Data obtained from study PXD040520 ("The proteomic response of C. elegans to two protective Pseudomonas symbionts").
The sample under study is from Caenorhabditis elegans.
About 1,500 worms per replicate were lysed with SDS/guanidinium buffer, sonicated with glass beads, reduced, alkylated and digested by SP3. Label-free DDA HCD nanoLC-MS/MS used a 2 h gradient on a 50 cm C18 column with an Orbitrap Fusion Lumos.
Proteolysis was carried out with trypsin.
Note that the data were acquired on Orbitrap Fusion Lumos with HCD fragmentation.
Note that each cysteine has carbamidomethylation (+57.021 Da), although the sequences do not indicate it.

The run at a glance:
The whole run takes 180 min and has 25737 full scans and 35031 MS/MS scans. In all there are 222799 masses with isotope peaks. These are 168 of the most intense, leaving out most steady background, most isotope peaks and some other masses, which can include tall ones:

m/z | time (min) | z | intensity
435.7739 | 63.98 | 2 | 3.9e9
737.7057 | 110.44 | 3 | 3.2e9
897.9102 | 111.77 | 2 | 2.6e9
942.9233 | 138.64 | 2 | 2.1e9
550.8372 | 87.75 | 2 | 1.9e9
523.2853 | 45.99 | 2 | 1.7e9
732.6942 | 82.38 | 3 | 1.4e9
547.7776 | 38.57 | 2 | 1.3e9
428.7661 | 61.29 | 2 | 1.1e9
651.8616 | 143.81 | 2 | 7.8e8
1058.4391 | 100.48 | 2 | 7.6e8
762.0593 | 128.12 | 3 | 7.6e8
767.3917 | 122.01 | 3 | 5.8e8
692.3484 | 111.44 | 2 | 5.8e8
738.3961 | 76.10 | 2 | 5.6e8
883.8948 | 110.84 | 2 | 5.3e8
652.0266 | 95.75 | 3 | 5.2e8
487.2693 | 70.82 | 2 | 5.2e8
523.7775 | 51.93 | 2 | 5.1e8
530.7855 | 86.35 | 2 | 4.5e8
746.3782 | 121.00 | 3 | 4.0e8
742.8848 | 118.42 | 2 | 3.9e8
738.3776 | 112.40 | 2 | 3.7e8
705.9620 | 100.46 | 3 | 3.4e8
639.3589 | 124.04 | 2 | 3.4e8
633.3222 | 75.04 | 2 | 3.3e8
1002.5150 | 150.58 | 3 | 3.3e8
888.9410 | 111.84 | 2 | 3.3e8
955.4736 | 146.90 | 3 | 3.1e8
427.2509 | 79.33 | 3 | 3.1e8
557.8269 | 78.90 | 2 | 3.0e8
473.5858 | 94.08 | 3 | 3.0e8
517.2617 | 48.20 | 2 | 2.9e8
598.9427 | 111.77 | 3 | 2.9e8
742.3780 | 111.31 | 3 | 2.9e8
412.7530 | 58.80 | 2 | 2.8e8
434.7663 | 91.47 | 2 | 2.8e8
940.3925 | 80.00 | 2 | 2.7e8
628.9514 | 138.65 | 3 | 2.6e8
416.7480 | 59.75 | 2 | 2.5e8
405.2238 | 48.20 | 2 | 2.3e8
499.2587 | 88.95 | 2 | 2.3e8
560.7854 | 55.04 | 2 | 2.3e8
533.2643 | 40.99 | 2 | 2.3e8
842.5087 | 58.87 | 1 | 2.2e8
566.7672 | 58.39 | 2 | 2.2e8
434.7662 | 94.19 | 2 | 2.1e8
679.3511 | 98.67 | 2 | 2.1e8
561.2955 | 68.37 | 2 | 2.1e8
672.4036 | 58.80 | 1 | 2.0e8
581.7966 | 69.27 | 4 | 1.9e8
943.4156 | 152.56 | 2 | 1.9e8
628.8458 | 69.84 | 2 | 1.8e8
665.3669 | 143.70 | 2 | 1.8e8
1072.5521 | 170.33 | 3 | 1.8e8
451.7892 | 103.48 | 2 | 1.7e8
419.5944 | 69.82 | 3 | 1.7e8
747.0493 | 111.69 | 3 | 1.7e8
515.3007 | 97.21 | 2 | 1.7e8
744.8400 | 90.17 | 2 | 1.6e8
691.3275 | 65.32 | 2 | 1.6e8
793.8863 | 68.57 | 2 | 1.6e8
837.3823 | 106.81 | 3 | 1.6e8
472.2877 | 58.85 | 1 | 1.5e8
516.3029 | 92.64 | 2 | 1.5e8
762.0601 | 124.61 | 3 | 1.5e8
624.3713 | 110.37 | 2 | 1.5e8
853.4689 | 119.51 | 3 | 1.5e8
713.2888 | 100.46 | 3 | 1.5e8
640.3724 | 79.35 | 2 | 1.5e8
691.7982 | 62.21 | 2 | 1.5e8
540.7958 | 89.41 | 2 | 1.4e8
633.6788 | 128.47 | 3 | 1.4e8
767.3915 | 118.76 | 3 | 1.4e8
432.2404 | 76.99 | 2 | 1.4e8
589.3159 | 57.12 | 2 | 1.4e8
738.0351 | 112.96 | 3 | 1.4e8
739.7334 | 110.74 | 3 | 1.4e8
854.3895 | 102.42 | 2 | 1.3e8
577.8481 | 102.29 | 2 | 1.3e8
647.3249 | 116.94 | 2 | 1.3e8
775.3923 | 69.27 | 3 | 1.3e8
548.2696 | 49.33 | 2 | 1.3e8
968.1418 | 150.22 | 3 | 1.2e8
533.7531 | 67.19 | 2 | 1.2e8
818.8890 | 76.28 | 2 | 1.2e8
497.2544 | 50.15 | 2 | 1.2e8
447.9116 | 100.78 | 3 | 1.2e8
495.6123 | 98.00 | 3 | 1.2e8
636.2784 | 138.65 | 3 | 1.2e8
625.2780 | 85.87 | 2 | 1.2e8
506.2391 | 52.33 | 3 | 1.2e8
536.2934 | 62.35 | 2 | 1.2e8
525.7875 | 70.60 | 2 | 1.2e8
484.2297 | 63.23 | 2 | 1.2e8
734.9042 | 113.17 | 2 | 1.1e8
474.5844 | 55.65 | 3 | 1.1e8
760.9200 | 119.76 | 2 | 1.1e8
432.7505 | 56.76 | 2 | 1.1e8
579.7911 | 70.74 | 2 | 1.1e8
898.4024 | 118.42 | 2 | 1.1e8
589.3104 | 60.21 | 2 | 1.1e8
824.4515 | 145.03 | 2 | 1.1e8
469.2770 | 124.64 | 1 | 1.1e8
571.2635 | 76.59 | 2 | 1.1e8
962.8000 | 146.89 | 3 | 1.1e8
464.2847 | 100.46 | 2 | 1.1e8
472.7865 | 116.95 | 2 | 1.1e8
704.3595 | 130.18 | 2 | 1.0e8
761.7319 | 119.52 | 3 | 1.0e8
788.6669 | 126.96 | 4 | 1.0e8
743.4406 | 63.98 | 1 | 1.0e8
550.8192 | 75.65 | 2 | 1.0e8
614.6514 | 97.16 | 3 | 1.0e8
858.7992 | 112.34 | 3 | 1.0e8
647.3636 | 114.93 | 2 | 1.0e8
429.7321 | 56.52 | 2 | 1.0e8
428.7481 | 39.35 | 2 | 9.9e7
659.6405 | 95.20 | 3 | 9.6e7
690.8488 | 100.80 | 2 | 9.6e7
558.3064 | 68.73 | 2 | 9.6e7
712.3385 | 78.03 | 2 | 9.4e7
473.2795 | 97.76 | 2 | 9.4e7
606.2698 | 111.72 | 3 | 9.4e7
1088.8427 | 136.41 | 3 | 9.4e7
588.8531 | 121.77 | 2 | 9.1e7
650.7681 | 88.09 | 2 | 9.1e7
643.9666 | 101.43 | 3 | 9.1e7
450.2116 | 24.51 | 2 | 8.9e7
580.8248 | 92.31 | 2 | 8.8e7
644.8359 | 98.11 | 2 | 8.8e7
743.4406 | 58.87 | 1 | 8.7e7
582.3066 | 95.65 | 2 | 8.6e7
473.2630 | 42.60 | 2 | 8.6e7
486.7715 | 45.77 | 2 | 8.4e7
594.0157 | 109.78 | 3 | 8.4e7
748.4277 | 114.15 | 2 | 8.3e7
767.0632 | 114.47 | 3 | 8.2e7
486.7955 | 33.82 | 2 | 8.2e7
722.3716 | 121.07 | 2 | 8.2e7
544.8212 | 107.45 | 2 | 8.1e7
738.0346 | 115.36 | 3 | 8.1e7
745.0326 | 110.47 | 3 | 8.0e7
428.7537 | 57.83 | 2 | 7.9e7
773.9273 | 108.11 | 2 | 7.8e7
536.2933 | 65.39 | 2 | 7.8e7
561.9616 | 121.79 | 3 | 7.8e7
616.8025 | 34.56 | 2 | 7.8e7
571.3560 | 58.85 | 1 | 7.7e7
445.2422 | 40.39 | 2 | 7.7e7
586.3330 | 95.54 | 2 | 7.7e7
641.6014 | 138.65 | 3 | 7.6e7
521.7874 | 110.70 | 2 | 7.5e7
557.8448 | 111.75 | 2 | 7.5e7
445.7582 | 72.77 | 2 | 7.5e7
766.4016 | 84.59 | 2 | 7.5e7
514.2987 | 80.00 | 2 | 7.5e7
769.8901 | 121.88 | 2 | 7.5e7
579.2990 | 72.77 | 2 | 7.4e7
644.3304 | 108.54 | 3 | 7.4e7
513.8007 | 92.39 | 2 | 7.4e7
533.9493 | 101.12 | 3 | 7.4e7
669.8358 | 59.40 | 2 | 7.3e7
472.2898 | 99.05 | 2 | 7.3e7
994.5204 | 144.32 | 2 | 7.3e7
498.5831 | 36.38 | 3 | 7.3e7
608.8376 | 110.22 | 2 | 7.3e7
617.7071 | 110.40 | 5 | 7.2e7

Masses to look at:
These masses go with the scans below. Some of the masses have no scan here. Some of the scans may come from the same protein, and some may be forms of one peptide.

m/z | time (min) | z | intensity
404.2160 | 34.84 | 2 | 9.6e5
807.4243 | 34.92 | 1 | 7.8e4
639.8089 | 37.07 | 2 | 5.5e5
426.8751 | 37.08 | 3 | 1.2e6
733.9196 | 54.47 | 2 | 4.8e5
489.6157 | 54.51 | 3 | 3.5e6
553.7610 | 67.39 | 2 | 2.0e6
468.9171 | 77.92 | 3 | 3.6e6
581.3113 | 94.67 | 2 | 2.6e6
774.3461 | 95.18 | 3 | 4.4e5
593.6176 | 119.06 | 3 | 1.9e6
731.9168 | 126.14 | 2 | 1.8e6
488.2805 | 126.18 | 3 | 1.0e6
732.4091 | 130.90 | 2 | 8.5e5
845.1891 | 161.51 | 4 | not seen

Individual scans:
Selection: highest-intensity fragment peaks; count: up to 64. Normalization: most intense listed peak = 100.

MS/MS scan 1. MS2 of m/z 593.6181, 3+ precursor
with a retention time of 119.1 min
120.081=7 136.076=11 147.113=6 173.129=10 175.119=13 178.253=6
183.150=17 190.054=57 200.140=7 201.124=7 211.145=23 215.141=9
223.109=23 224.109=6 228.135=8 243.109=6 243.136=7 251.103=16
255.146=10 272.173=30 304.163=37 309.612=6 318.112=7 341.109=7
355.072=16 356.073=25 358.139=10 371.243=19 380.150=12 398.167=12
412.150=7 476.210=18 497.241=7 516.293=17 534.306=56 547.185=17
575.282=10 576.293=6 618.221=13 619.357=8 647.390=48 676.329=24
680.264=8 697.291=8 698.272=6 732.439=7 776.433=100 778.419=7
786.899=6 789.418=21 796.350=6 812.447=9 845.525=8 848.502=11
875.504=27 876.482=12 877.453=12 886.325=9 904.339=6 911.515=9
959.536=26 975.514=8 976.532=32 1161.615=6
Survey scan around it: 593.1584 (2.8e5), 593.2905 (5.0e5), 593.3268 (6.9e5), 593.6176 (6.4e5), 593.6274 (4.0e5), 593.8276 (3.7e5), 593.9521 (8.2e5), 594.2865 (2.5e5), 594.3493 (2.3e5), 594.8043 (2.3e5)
Annotation: imm. Y (136.076) | internal TV-CO (173.129) | y(1) (175.119) | b(1) (190.054) | internal TV (201.124) | internal EL-CO (215.141) | internal QN (243.109) | internal EL (243.136) | y(2)-NH3 (255.146) | y(2) (272.173) | b(2) (318.112) | internal QND (358.139) | y(3) (371.243) | y(4)-H2O (516.293) | y(4) (534.306) | b(4) (547.185) | b(5) (618.221) | y(5) (647.390) | y(6) (776.433) | y(14)-NH3^2+ (786.899) | y(7) (875.504) | b(8) (904.339) | y(8)-NH3 (959.536)
Match: [Acetyl]-M[Oxidation]QNDAGQTVELYVPR
Assignment confidence: 0.99
Source protein: Small ribosomal subunit protein eS21 (rps-21, P49197)

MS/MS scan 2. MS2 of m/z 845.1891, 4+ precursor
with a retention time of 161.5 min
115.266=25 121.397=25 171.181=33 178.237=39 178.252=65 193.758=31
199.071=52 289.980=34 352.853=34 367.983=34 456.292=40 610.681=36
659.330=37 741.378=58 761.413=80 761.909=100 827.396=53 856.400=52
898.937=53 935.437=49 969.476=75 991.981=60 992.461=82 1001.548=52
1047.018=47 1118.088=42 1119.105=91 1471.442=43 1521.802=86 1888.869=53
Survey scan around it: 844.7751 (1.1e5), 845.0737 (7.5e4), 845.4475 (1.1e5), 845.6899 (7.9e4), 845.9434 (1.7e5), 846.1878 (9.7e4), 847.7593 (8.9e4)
Annotation: b(5) (456.292) | y(6) (741.378) | y(14)^2+ (761.413) | y(14)^2+ iso1 (761.909) | y(7) (856.400) | y(16)^2+ (898.937) | y(8) (969.476) | y(18)^2+ (991.981) | y(19)-H2O^2+ (1047.018) | y(14) (1521.802)
Match: AGTLLAIGIISSGIQDACDPASALLLDHVQSDR
Assignment confidence: 0.60
Source protein: 26S proteasome non-ATPase regulatory subunit 2 (rpn-1, Q9GZH5), if the peptide is right

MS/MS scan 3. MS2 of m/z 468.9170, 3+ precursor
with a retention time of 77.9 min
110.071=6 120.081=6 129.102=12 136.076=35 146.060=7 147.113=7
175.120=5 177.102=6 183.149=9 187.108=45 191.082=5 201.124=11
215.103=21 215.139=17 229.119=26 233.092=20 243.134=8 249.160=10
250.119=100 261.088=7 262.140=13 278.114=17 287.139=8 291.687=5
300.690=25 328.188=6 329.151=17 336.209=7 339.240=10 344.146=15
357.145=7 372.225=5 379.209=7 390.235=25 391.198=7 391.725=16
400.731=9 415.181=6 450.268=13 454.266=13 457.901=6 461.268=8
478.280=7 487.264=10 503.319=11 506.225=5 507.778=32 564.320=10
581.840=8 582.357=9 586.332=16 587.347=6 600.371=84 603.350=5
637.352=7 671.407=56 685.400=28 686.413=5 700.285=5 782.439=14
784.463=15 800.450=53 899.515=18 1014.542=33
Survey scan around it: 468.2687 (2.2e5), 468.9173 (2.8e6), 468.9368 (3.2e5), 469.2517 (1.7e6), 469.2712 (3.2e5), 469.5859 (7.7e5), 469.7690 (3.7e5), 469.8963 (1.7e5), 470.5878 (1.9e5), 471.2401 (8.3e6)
Annotation: y(1)-H2O (129.102) | imm. Y (136.076) | y(1) (147.113) | y(3)-NH3^2+ (187.108) | internal ID-CO (201.124) | internal DV (215.103) | internal ID (229.119) | a(2) (250.119) | b(2)-NH3 (261.088) | y(2) (262.140) | b(2) (278.114) | y(5)-H2O^2+ (291.687) | y(5)^2+ (300.690) | internal IDV (328.188) | y(6)^2+ (336.209) | internal PIK (339.240) | internal DVE (344.146) | y(3)-H2O (372.225) | y(3) (390.235) | b(3) (391.198) | y(7)-H2O^2+ (391.725) | y(7)^2+ (400.731) | internal DVEA (415.181) | y(8)^2+ (450.268) | internal PIKD (454.266) | y(4) (503.319) | b(4) (506.225) | y(9)^2+ (507.778) | y(10)^2+ (564.320) | y(5)-H2O (582.357) | y(5) (600.371) | y(6) (671.407) | y(7)-H2O (782.439) | y(7) (800.450) | y(8) (899.515) | y(9) (1014.542)
Match: NYIDVEAPIKDK
Assignment confidence: 0.99
Source protein: Calcium-transporting ATPase (sca-1, Q9XU13)

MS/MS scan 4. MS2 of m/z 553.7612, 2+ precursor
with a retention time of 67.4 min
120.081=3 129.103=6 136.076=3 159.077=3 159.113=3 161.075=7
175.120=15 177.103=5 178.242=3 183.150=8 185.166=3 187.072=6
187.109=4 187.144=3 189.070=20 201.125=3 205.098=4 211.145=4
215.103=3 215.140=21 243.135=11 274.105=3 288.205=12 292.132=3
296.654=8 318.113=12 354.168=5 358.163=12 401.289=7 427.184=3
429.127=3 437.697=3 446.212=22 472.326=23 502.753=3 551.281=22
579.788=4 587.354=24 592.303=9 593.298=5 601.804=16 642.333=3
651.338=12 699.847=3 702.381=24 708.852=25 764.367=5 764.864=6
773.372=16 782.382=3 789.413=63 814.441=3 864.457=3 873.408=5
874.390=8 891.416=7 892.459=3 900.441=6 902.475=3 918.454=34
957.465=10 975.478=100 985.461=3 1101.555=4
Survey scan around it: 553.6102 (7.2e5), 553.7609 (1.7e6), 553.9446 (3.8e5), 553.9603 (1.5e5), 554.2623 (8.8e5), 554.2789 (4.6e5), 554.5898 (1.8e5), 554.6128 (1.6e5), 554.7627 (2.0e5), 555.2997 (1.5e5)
Annotation: internal GE-CO (159.077) | a(2) (161.075) | y(1) (175.120) | internal GE (187.072) | b(2) (189.070) | internal GES (274.105) | y(2) (288.205) | b(3) (318.113) | y(3) (401.289) | y(4) (472.326) | y(5) (587.354) | y(6) (702.381) | y(7) (789.413) | y(8)-H2O (900.441) | y(8) (918.454) | y(9)-H2O (957.465) | y(9) (975.478)
Match: MGESDDAILR
Assignment confidence: 0.99
Source protein: Small ribosomal subunit protein eS21 (rps-21, P49197)
Probable co-eluting peptide: IEDVTPIPSDCTRR, 3+, precursor 553.61. Ions: b(2) (243.135) | b(3) (358.163) | y(4) (592.303) | y(7) (891.416) | y(9) (1101.555)

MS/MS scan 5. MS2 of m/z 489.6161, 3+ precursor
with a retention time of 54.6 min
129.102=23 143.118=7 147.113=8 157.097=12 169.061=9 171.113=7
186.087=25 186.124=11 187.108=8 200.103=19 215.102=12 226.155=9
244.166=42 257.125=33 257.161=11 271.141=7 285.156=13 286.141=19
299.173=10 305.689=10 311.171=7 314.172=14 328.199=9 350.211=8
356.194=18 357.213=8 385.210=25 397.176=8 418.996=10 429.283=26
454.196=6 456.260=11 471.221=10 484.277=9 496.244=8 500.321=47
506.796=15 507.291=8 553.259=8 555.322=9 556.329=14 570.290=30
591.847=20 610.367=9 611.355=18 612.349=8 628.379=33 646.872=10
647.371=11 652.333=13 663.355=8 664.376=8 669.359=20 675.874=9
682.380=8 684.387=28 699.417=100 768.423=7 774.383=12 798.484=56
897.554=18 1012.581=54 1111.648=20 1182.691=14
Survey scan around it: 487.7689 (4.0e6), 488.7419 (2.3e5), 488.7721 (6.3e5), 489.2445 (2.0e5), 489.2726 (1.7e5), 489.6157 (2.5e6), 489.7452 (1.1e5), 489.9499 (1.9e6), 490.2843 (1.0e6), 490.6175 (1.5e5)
Annotation: a(2) (129.102) | internal AV-CO (143.118) | y(1) (147.113) | b(2) (157.097) | internal AV (171.113) | internal GQ (186.087) | internal GK (186.124) | internal VD-CO (187.108) | internal QA (200.103) | internal VD (215.102) | y(2)-H2O (226.155) | y(2) (244.166) | internal GQA (257.125) | a(3) (257.161) | internal AQA (271.141) | b(3) (285.156) | internal AVD (286.141) | internal QAV (299.173) | internal VDV (314.172) | a(4) (328.199) | y(7)^2+ (350.211) | b(4) (356.194) | internal AVDV (385.210) | y(4) (429.283) | y(5) (500.321) | y(10)^2+ (506.796) | b(6)-NH3 (553.259) | y(11)^2+ (556.329) | b(6) (570.290) | y(12)^2+ (591.847) | y(6)-NH3 (611.355) | b(13)^2+ (612.349) | y(6) (628.379) | y(13)-H2O^2+ (646.872) | y(13)-H2O^2+ iso1 (647.371) | b(7)-NH3 (652.333) | b(7) (669.359) | y(14)-NH3^2+ (675.874) | y(14)^2+ (684.387) | y(7) (699.417) | b(8) (768.423) | y(8) (798.484) | y(9) (897.554) | y(10) (1012.581) | y(11) (1111.648) | y(12) (1182.691)
Match: VGQAVDVVAQAGKPK
Assignment confidence: 0.99
Source protein: 26S proteasome non-ATPase regulatory subunit 2 (rpn-1, Q9GZH5)

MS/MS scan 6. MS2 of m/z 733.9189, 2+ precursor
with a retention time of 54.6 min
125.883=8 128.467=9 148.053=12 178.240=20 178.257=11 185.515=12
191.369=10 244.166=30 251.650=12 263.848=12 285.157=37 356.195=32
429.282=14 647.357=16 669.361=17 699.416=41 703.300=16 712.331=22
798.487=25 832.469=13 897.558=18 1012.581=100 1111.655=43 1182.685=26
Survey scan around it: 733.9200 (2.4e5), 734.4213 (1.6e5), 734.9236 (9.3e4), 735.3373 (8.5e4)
Same neutral mass as scan 5, at another charge and at about the same time. The peaks in common include that scan's y(2), y(4), y(7), y(8), y(9), y(10), y(11) and y(12).
Annotation: y(2) (244.166) | b(3) (285.157) | b(4) (356.195) | y(4) (429.282) | y(13)-NH3^2+ (647.357) | b(7) (669.361) | y(7) (699.416) | y(8) (798.487) | y(9) (897.558) | y(10) (1012.581) | y(11) (1111.655) | y(12) (1182.685)
Match: VGQAVDVVAQAGKPK
Assignment confidence: 0.99
Source protein: 26S proteasome non-ATPase regulatory subunit 2 (rpn-1, Q9GZH5)

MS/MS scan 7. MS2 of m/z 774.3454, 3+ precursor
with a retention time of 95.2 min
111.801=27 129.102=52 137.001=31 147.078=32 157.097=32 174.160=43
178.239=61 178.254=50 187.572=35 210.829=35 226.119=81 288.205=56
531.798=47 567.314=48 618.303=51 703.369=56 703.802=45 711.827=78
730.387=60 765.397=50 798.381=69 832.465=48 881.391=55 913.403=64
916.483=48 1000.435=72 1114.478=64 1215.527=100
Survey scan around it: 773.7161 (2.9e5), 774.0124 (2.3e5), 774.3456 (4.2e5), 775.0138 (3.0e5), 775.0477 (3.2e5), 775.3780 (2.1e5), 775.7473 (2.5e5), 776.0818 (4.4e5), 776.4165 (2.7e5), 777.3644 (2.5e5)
Annotation: a(2) (129.102) | b(2) (157.097) | internal PQ (226.119) | y(5) (567.314) | b(7) (618.303) | y(13)-H2O^2+ (711.827) | y(7) (798.381) | y(8) (913.403) | y(9) (1000.435) | y(10) (1114.478) | y(11) (1215.527)
Match: VGGSAM[Oxidation]VDFPQTNSDACTYGVK selected as M+1
Assignment confidence: 0.85
Other possibilities: VGGSAMVDFP[Oxidation]QTNSDACTYGVK selected as M+1 (0.05)
Source protein: Putative protein heh-1 (heh-1, O17271)

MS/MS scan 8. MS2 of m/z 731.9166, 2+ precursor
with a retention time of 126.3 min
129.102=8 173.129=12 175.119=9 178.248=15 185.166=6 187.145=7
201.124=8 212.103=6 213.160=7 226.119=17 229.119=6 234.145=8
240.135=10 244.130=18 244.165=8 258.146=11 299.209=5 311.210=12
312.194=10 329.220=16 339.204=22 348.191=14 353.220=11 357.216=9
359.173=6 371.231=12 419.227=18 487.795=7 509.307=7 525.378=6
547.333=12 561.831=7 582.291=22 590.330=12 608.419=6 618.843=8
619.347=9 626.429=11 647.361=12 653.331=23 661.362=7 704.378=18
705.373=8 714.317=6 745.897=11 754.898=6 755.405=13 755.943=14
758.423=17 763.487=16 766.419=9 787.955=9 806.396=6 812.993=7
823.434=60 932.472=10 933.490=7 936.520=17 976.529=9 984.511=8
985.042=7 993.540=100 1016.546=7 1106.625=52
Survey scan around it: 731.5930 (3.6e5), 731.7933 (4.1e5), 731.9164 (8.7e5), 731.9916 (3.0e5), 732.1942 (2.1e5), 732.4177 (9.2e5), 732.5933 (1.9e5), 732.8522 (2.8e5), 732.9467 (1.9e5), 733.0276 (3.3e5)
Annotation: a(2) (129.102) | internal SI-CO (173.129) | internal SI (201.124) | b(3)-H2O (226.119) | y(2) (234.145) | internal GSI-H2O (240.135) | b(3) (244.130) | internal GSI (258.146) | a(4) (329.220) | b(4)-H2O (339.204) | y(3) (348.191) | b(4) (357.216) | internal GSIL (371.231) | y(4) (419.227) | b(6)-H2O (509.307) | y(5) (582.291) | y(6) (653.331) | y(7) (766.419) | y(8) (823.434) | y(9) (936.520) | y(10) (993.540) | y(11) (1106.625)
Match: VGSILGLGLAYANSK
Assignment confidence: 0.99
Source protein: 26S proteasome non-ATPase regulatory subunit 2 (rpn-1, Q9GZH5)

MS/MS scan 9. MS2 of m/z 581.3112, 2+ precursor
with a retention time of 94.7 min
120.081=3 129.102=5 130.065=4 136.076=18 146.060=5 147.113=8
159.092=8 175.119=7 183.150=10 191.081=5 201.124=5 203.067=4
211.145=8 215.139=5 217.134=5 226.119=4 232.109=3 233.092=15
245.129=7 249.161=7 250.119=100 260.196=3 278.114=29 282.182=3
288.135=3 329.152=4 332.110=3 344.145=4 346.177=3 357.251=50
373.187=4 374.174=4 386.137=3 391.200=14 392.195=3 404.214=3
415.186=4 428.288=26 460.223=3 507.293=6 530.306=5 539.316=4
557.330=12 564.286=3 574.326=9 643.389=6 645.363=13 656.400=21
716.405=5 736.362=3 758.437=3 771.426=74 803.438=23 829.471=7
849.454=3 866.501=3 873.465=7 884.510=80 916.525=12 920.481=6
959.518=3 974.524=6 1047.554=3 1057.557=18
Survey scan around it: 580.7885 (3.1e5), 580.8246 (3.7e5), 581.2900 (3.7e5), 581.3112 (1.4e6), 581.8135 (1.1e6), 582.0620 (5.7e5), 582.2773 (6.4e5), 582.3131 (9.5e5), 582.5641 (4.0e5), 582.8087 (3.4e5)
Against scan 3, the neutral mass is about 243.12 Da lighter. Shared peaks include that scan's b(2), b(3) and y(1). Shifted by that mass: scan 3's y(4) to 260.196 (y(2) here), y(5) to 357.251 (y(3) here), y(6) to 428.288 (y(4) here), y(7) to 557.330 (y(5) here), y(8) to 656.400 (y(6) here).
Annotation: y(1)-H2O (129.102) | imm. Y (136.076) | y(1) (147.113) | internal PI-CO (183.150) | internal PI (211.145) | a(2) (250.119) | y(2) (260.196) | b(2) (278.114) | internal API (282.182) | internal DVE (344.145) | y(3) (357.251) | b(3)-H2O (373.187) | b(3)-NH3 (374.174) | b(3) (391.200) | internal DVEA (415.186) | y(4) (428.288) | y(5)-H2O (539.316) | y(5) (557.330) | y(6) (656.400) | y(7) (771.426) | y(8)-H2O (866.501) | y(8) (884.510)
Match: NYIDVEAPIK
Assignment confidence: 0.99
Source protein: Calcium-transporting ATPase (sca-1, Q9XU13)

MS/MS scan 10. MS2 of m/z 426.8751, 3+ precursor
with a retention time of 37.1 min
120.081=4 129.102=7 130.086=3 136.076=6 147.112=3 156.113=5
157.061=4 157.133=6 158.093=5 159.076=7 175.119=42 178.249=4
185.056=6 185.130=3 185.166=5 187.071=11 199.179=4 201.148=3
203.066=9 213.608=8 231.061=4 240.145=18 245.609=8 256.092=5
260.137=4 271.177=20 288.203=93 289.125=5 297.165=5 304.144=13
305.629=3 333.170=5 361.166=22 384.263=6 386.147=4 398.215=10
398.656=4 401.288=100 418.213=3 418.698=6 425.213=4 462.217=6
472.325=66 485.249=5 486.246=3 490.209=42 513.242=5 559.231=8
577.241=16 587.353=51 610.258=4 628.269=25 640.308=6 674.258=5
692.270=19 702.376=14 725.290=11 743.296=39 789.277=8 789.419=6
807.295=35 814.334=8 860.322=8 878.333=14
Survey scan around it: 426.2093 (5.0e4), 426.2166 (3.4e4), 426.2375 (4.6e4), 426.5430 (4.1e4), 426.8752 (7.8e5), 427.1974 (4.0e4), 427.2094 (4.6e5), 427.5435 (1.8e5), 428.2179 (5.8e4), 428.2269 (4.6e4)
Against scan 4, this peptide measures about 172.10 Da heavier. The peaks in common include that scan's y(1), y(2), y(3), y(4), y(5), y(6) and y(7). Moved by the same mass: scan 4's b(2) to 361.166 (b(3) here), b(3) to 490.209 (b(4) here).
Annotation: internal AI-CO (157.133) | y(1)-NH3 (158.093) | internal GE-CO (159.076) | y(1) (175.119) | internal SD-H2O (185.056) | internal AI (185.130) | internal GE (187.071) | y(3)^2+ (201.148) | internal SD (203.066) | internal DD (231.061) | b(2)-CH4SO (240.145) | b(4)^2+ (245.609) | y(2)-NH3 (271.177) | y(2) (288.203) | b(5)^2+ (289.125) | b(3)-CH4SO (297.165) | b(2) (304.144) | a(3) (333.170) | b(3) (361.166) | y(3)-NH3 (384.263) | y(3) (401.288) | a(4) (462.217) | y(4) (472.325) | b(4) (490.209) | b(5)-CH4SO (513.242) | b(5)-H2O (559.231) | b(5) (577.241) | y(5) (587.353) | b(6)-CH4SO (628.269) | b(6)-H2O (674.258) | b(6) (692.270) | y(6) (702.376) | b(7)-CH4SO (743.296) | b(7)-H2O (789.277) | y(7) (789.419) | b(7) (807.295) | b(8)-CH4SO (814.334) | b(8)-H2O (860.322) | b(8) (878.333)
Match: RM[Oxidation]GESDDAILR
Assignment confidence: 0.99
Source protein: Small ribosomal subunit protein eS21 (rps-21, P49197)

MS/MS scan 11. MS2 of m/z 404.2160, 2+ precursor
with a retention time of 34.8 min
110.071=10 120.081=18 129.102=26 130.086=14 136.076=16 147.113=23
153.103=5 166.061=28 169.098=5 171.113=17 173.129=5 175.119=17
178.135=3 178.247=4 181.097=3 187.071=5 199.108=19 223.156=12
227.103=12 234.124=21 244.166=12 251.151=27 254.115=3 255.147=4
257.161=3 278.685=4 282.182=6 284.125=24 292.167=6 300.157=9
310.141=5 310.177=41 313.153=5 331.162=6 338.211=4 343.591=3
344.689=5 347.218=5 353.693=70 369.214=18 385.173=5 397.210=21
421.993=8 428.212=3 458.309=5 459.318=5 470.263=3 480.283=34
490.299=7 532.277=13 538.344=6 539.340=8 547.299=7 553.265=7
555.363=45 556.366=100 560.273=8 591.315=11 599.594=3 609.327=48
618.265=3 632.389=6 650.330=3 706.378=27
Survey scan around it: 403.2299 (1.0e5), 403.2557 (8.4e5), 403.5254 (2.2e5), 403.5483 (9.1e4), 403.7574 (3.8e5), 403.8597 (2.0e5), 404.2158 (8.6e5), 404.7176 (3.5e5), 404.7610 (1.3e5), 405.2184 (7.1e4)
Annotation: y(1)-H2O (129.102) | y(1)-NH3 (130.086) | imm. Y (136.076) | y(1) (147.113) | a(2) (171.113) | b(2)-H2O (181.097) | b(2) (199.108) | internal PEG (284.125) | y(2)-H2O (292.167) | a(3) (300.157) | b(3)-H2O (310.141) | y(2) (310.177) | y(6)-H2O^2+ (344.689) | y(6)^2+ (353.693) | b(4) (385.173) | internal PEGI (397.210) | y(4) (480.283) | internal PEGIY (560.273) | y(5)-H2O (591.315) | y(5) (609.327) | y(6) (706.378)
Match: TPEGIYK
Assignment confidence: 0.99
Source protein: 26S proteasome non-ATPase regulatory subunit 2 (rpn-1, Q9GZH5)

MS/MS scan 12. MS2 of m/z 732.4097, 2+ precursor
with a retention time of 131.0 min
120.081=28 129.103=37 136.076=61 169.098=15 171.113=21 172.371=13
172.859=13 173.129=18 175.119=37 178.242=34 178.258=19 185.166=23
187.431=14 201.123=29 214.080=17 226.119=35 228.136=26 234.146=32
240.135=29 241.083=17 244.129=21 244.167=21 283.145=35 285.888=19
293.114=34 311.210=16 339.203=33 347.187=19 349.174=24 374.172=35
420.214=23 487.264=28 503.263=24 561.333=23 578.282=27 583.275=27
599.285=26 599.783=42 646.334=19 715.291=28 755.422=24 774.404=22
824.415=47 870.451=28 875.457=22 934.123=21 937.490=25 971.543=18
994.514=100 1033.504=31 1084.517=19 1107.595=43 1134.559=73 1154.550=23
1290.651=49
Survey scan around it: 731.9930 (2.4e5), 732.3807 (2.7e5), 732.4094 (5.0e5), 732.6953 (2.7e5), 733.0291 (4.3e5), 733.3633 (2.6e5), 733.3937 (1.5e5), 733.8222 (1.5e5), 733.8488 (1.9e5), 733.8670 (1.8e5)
Against scan 8, the neutral mass is about 0.99 Da heavier. The peaks in common include that scan's b(3) and y(2). Shifted by that mass: scan 8's y(3) to 349.174, y(4) to 420.214, y(5) to 583.275, y(8) to 824.415, y(9) to 937.490.
Annotation: a(2) (129.103) | imm. Y (136.076) | b(3)-H2O (226.119) | internal GLG (228.136) | y(2) (234.146) | b(3) (244.129) | b(4)-H2O (339.203) | y(3) (349.174) | y(4) (420.214) | y(5) (583.275) | y(8) (824.415) | y(9) (937.490) | y(10) (994.514) | y(11) (1107.595)
Match: VGSILGLGLAYAN[Deamidated]SK
Assignment confidence: 0.98
Source protein: 26S proteasome non-ATPase regulatory subunit 2 (rpn-1, Q9GZH5)

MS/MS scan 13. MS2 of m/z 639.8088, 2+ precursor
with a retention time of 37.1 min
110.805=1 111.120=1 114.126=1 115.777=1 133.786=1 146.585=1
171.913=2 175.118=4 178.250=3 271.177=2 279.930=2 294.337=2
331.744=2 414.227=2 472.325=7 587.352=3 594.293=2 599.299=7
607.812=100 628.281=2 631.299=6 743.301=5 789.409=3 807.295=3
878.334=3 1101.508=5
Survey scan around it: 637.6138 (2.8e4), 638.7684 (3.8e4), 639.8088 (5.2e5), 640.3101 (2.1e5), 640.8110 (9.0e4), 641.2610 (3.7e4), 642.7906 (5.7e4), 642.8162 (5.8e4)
The same neutral mass as scan 10, in a different charge state and at about the same time. The peaks in common include that scan's b(7), b(8), y(1), y(4), y(5) and y(7).
Annotation: y(1) (175.118) | y(2)-NH3 (271.177) | y(4) (472.325) | y(5) (587.352) | precursor-CH4SO^2+ (607.812) | precursor-NH3^2+ (631.299) | b(7)-CH4SO (743.301) | y(7) (789.409) | b(7) (807.295) | b(8) (878.334)
Match: RM[Oxidation]GESDDAILR
Assignment confidence: 0.99
Source protein: Small ribosomal subunit protein eS21 (rps-21, P49197)

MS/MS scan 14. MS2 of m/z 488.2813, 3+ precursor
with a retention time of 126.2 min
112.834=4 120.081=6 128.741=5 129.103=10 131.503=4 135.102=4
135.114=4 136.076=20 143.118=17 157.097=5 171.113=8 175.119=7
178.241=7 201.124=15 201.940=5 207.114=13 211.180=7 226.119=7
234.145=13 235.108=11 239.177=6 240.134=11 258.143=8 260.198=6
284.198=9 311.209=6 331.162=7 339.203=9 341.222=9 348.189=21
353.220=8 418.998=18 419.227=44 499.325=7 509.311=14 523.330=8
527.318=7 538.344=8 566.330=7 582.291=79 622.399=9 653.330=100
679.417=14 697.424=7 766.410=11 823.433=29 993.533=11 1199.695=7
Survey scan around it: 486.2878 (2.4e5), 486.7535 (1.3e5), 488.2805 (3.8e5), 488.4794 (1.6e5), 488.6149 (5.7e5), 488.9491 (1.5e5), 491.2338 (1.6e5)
Same neutral mass as scan 8, in a different charge state and at about the same time. The peaks in common include scan 8's y(2), y(3), y(4), y(5), y(6), y(7), y(8) and y(10).
Annotation: a(2) (129.103) | imm. Y (136.076) | internal LG-CO (143.118) | b(2) (157.097) | internal LG (171.113) | internal SI (201.124) | internal AY-CO (207.114) | b(3)-H2O (226.119) | y(2) (234.145) | internal AY (235.108) | internal ILG (284.198) | y(3)-NH3 (331.162) | b(4)-H2O (339.203) | y(3) (348.189) | y(4) (419.227) | a(6) (499.325) | b(6)-H2O (509.311) | b(6) (527.318) | y(5) (582.291) | b(7)-H2O (622.399) | y(6) (653.330) | b(8)-H2O (679.417) | b(8) (697.424) | y(7) (766.410) | y(8) (823.433) | y(10) (993.533)
Match: VGSILGLGLAYANSK
Assignment confidence: 0.99
Source protein: 26S proteasome non-ATPase regulatory subunit 2 (rpn-1, Q9GZH5)

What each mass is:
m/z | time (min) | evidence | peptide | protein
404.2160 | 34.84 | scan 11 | TPEGIYK | rpn-1
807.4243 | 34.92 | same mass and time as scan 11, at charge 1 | TPEGIYK | rpn-1
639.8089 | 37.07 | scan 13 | RM[Oxidation]GESDDAILR | rps-21
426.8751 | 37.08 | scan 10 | RM[Oxidation]GESDDAILR | rps-21
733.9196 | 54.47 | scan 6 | VGQAVDVVAQAGKPK | rpn-1
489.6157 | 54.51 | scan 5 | VGQAVDVVAQAGKPK | rpn-1
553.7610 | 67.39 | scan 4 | MGESDDAILR | rps-21
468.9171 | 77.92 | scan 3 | NYIDVEAPIKDK | sca-1
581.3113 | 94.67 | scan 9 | NYIDVEAPIK | sca-1
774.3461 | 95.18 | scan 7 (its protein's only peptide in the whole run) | VGGSAM[Oxidation]VDFPQTNSDACTYGVK selected as M+1 (site uncertain) | heh-1 (rests on one peptide)
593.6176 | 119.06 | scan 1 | [Acetyl]-M[Oxidation]QNDAGQTVELYVPR | rps-21
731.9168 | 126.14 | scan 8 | VGSILGLGLAYANSK | rpn-1
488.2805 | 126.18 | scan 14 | VGSILGLGLAYANSK | rpn-1
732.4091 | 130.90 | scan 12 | VGSILGLGLAYAN[Deamidated]SK | rpn-1
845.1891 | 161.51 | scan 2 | AGTLLAIGIISSGIQDACDPASALLLDHVQSDR (uncertain) | rpn-1, if the peptide is right

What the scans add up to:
- Scans 1, 4, 10 and 13: 3 peptides of Small ribosomal subunit protein eS21 (rps-21, P49197). These scans cover residues 1-15 and 62-72 of its 88 residues.
- Scans 3 and 9: 2 peptides of Calcium-transporting ATPase (sca-1, Q9XU13). These scans cover residues 991-1002 of its 1004 residues.
- Scans 5, 6, 8, 11, 12 and 14: 3 peptides of 26S proteasome non-ATPase regulatory subunit 2 (rpn-1, Q9GZH5). These scans cover residues 330-336, 467-481 and 912-926 of its 981 residues. Scan 2 may belong here too.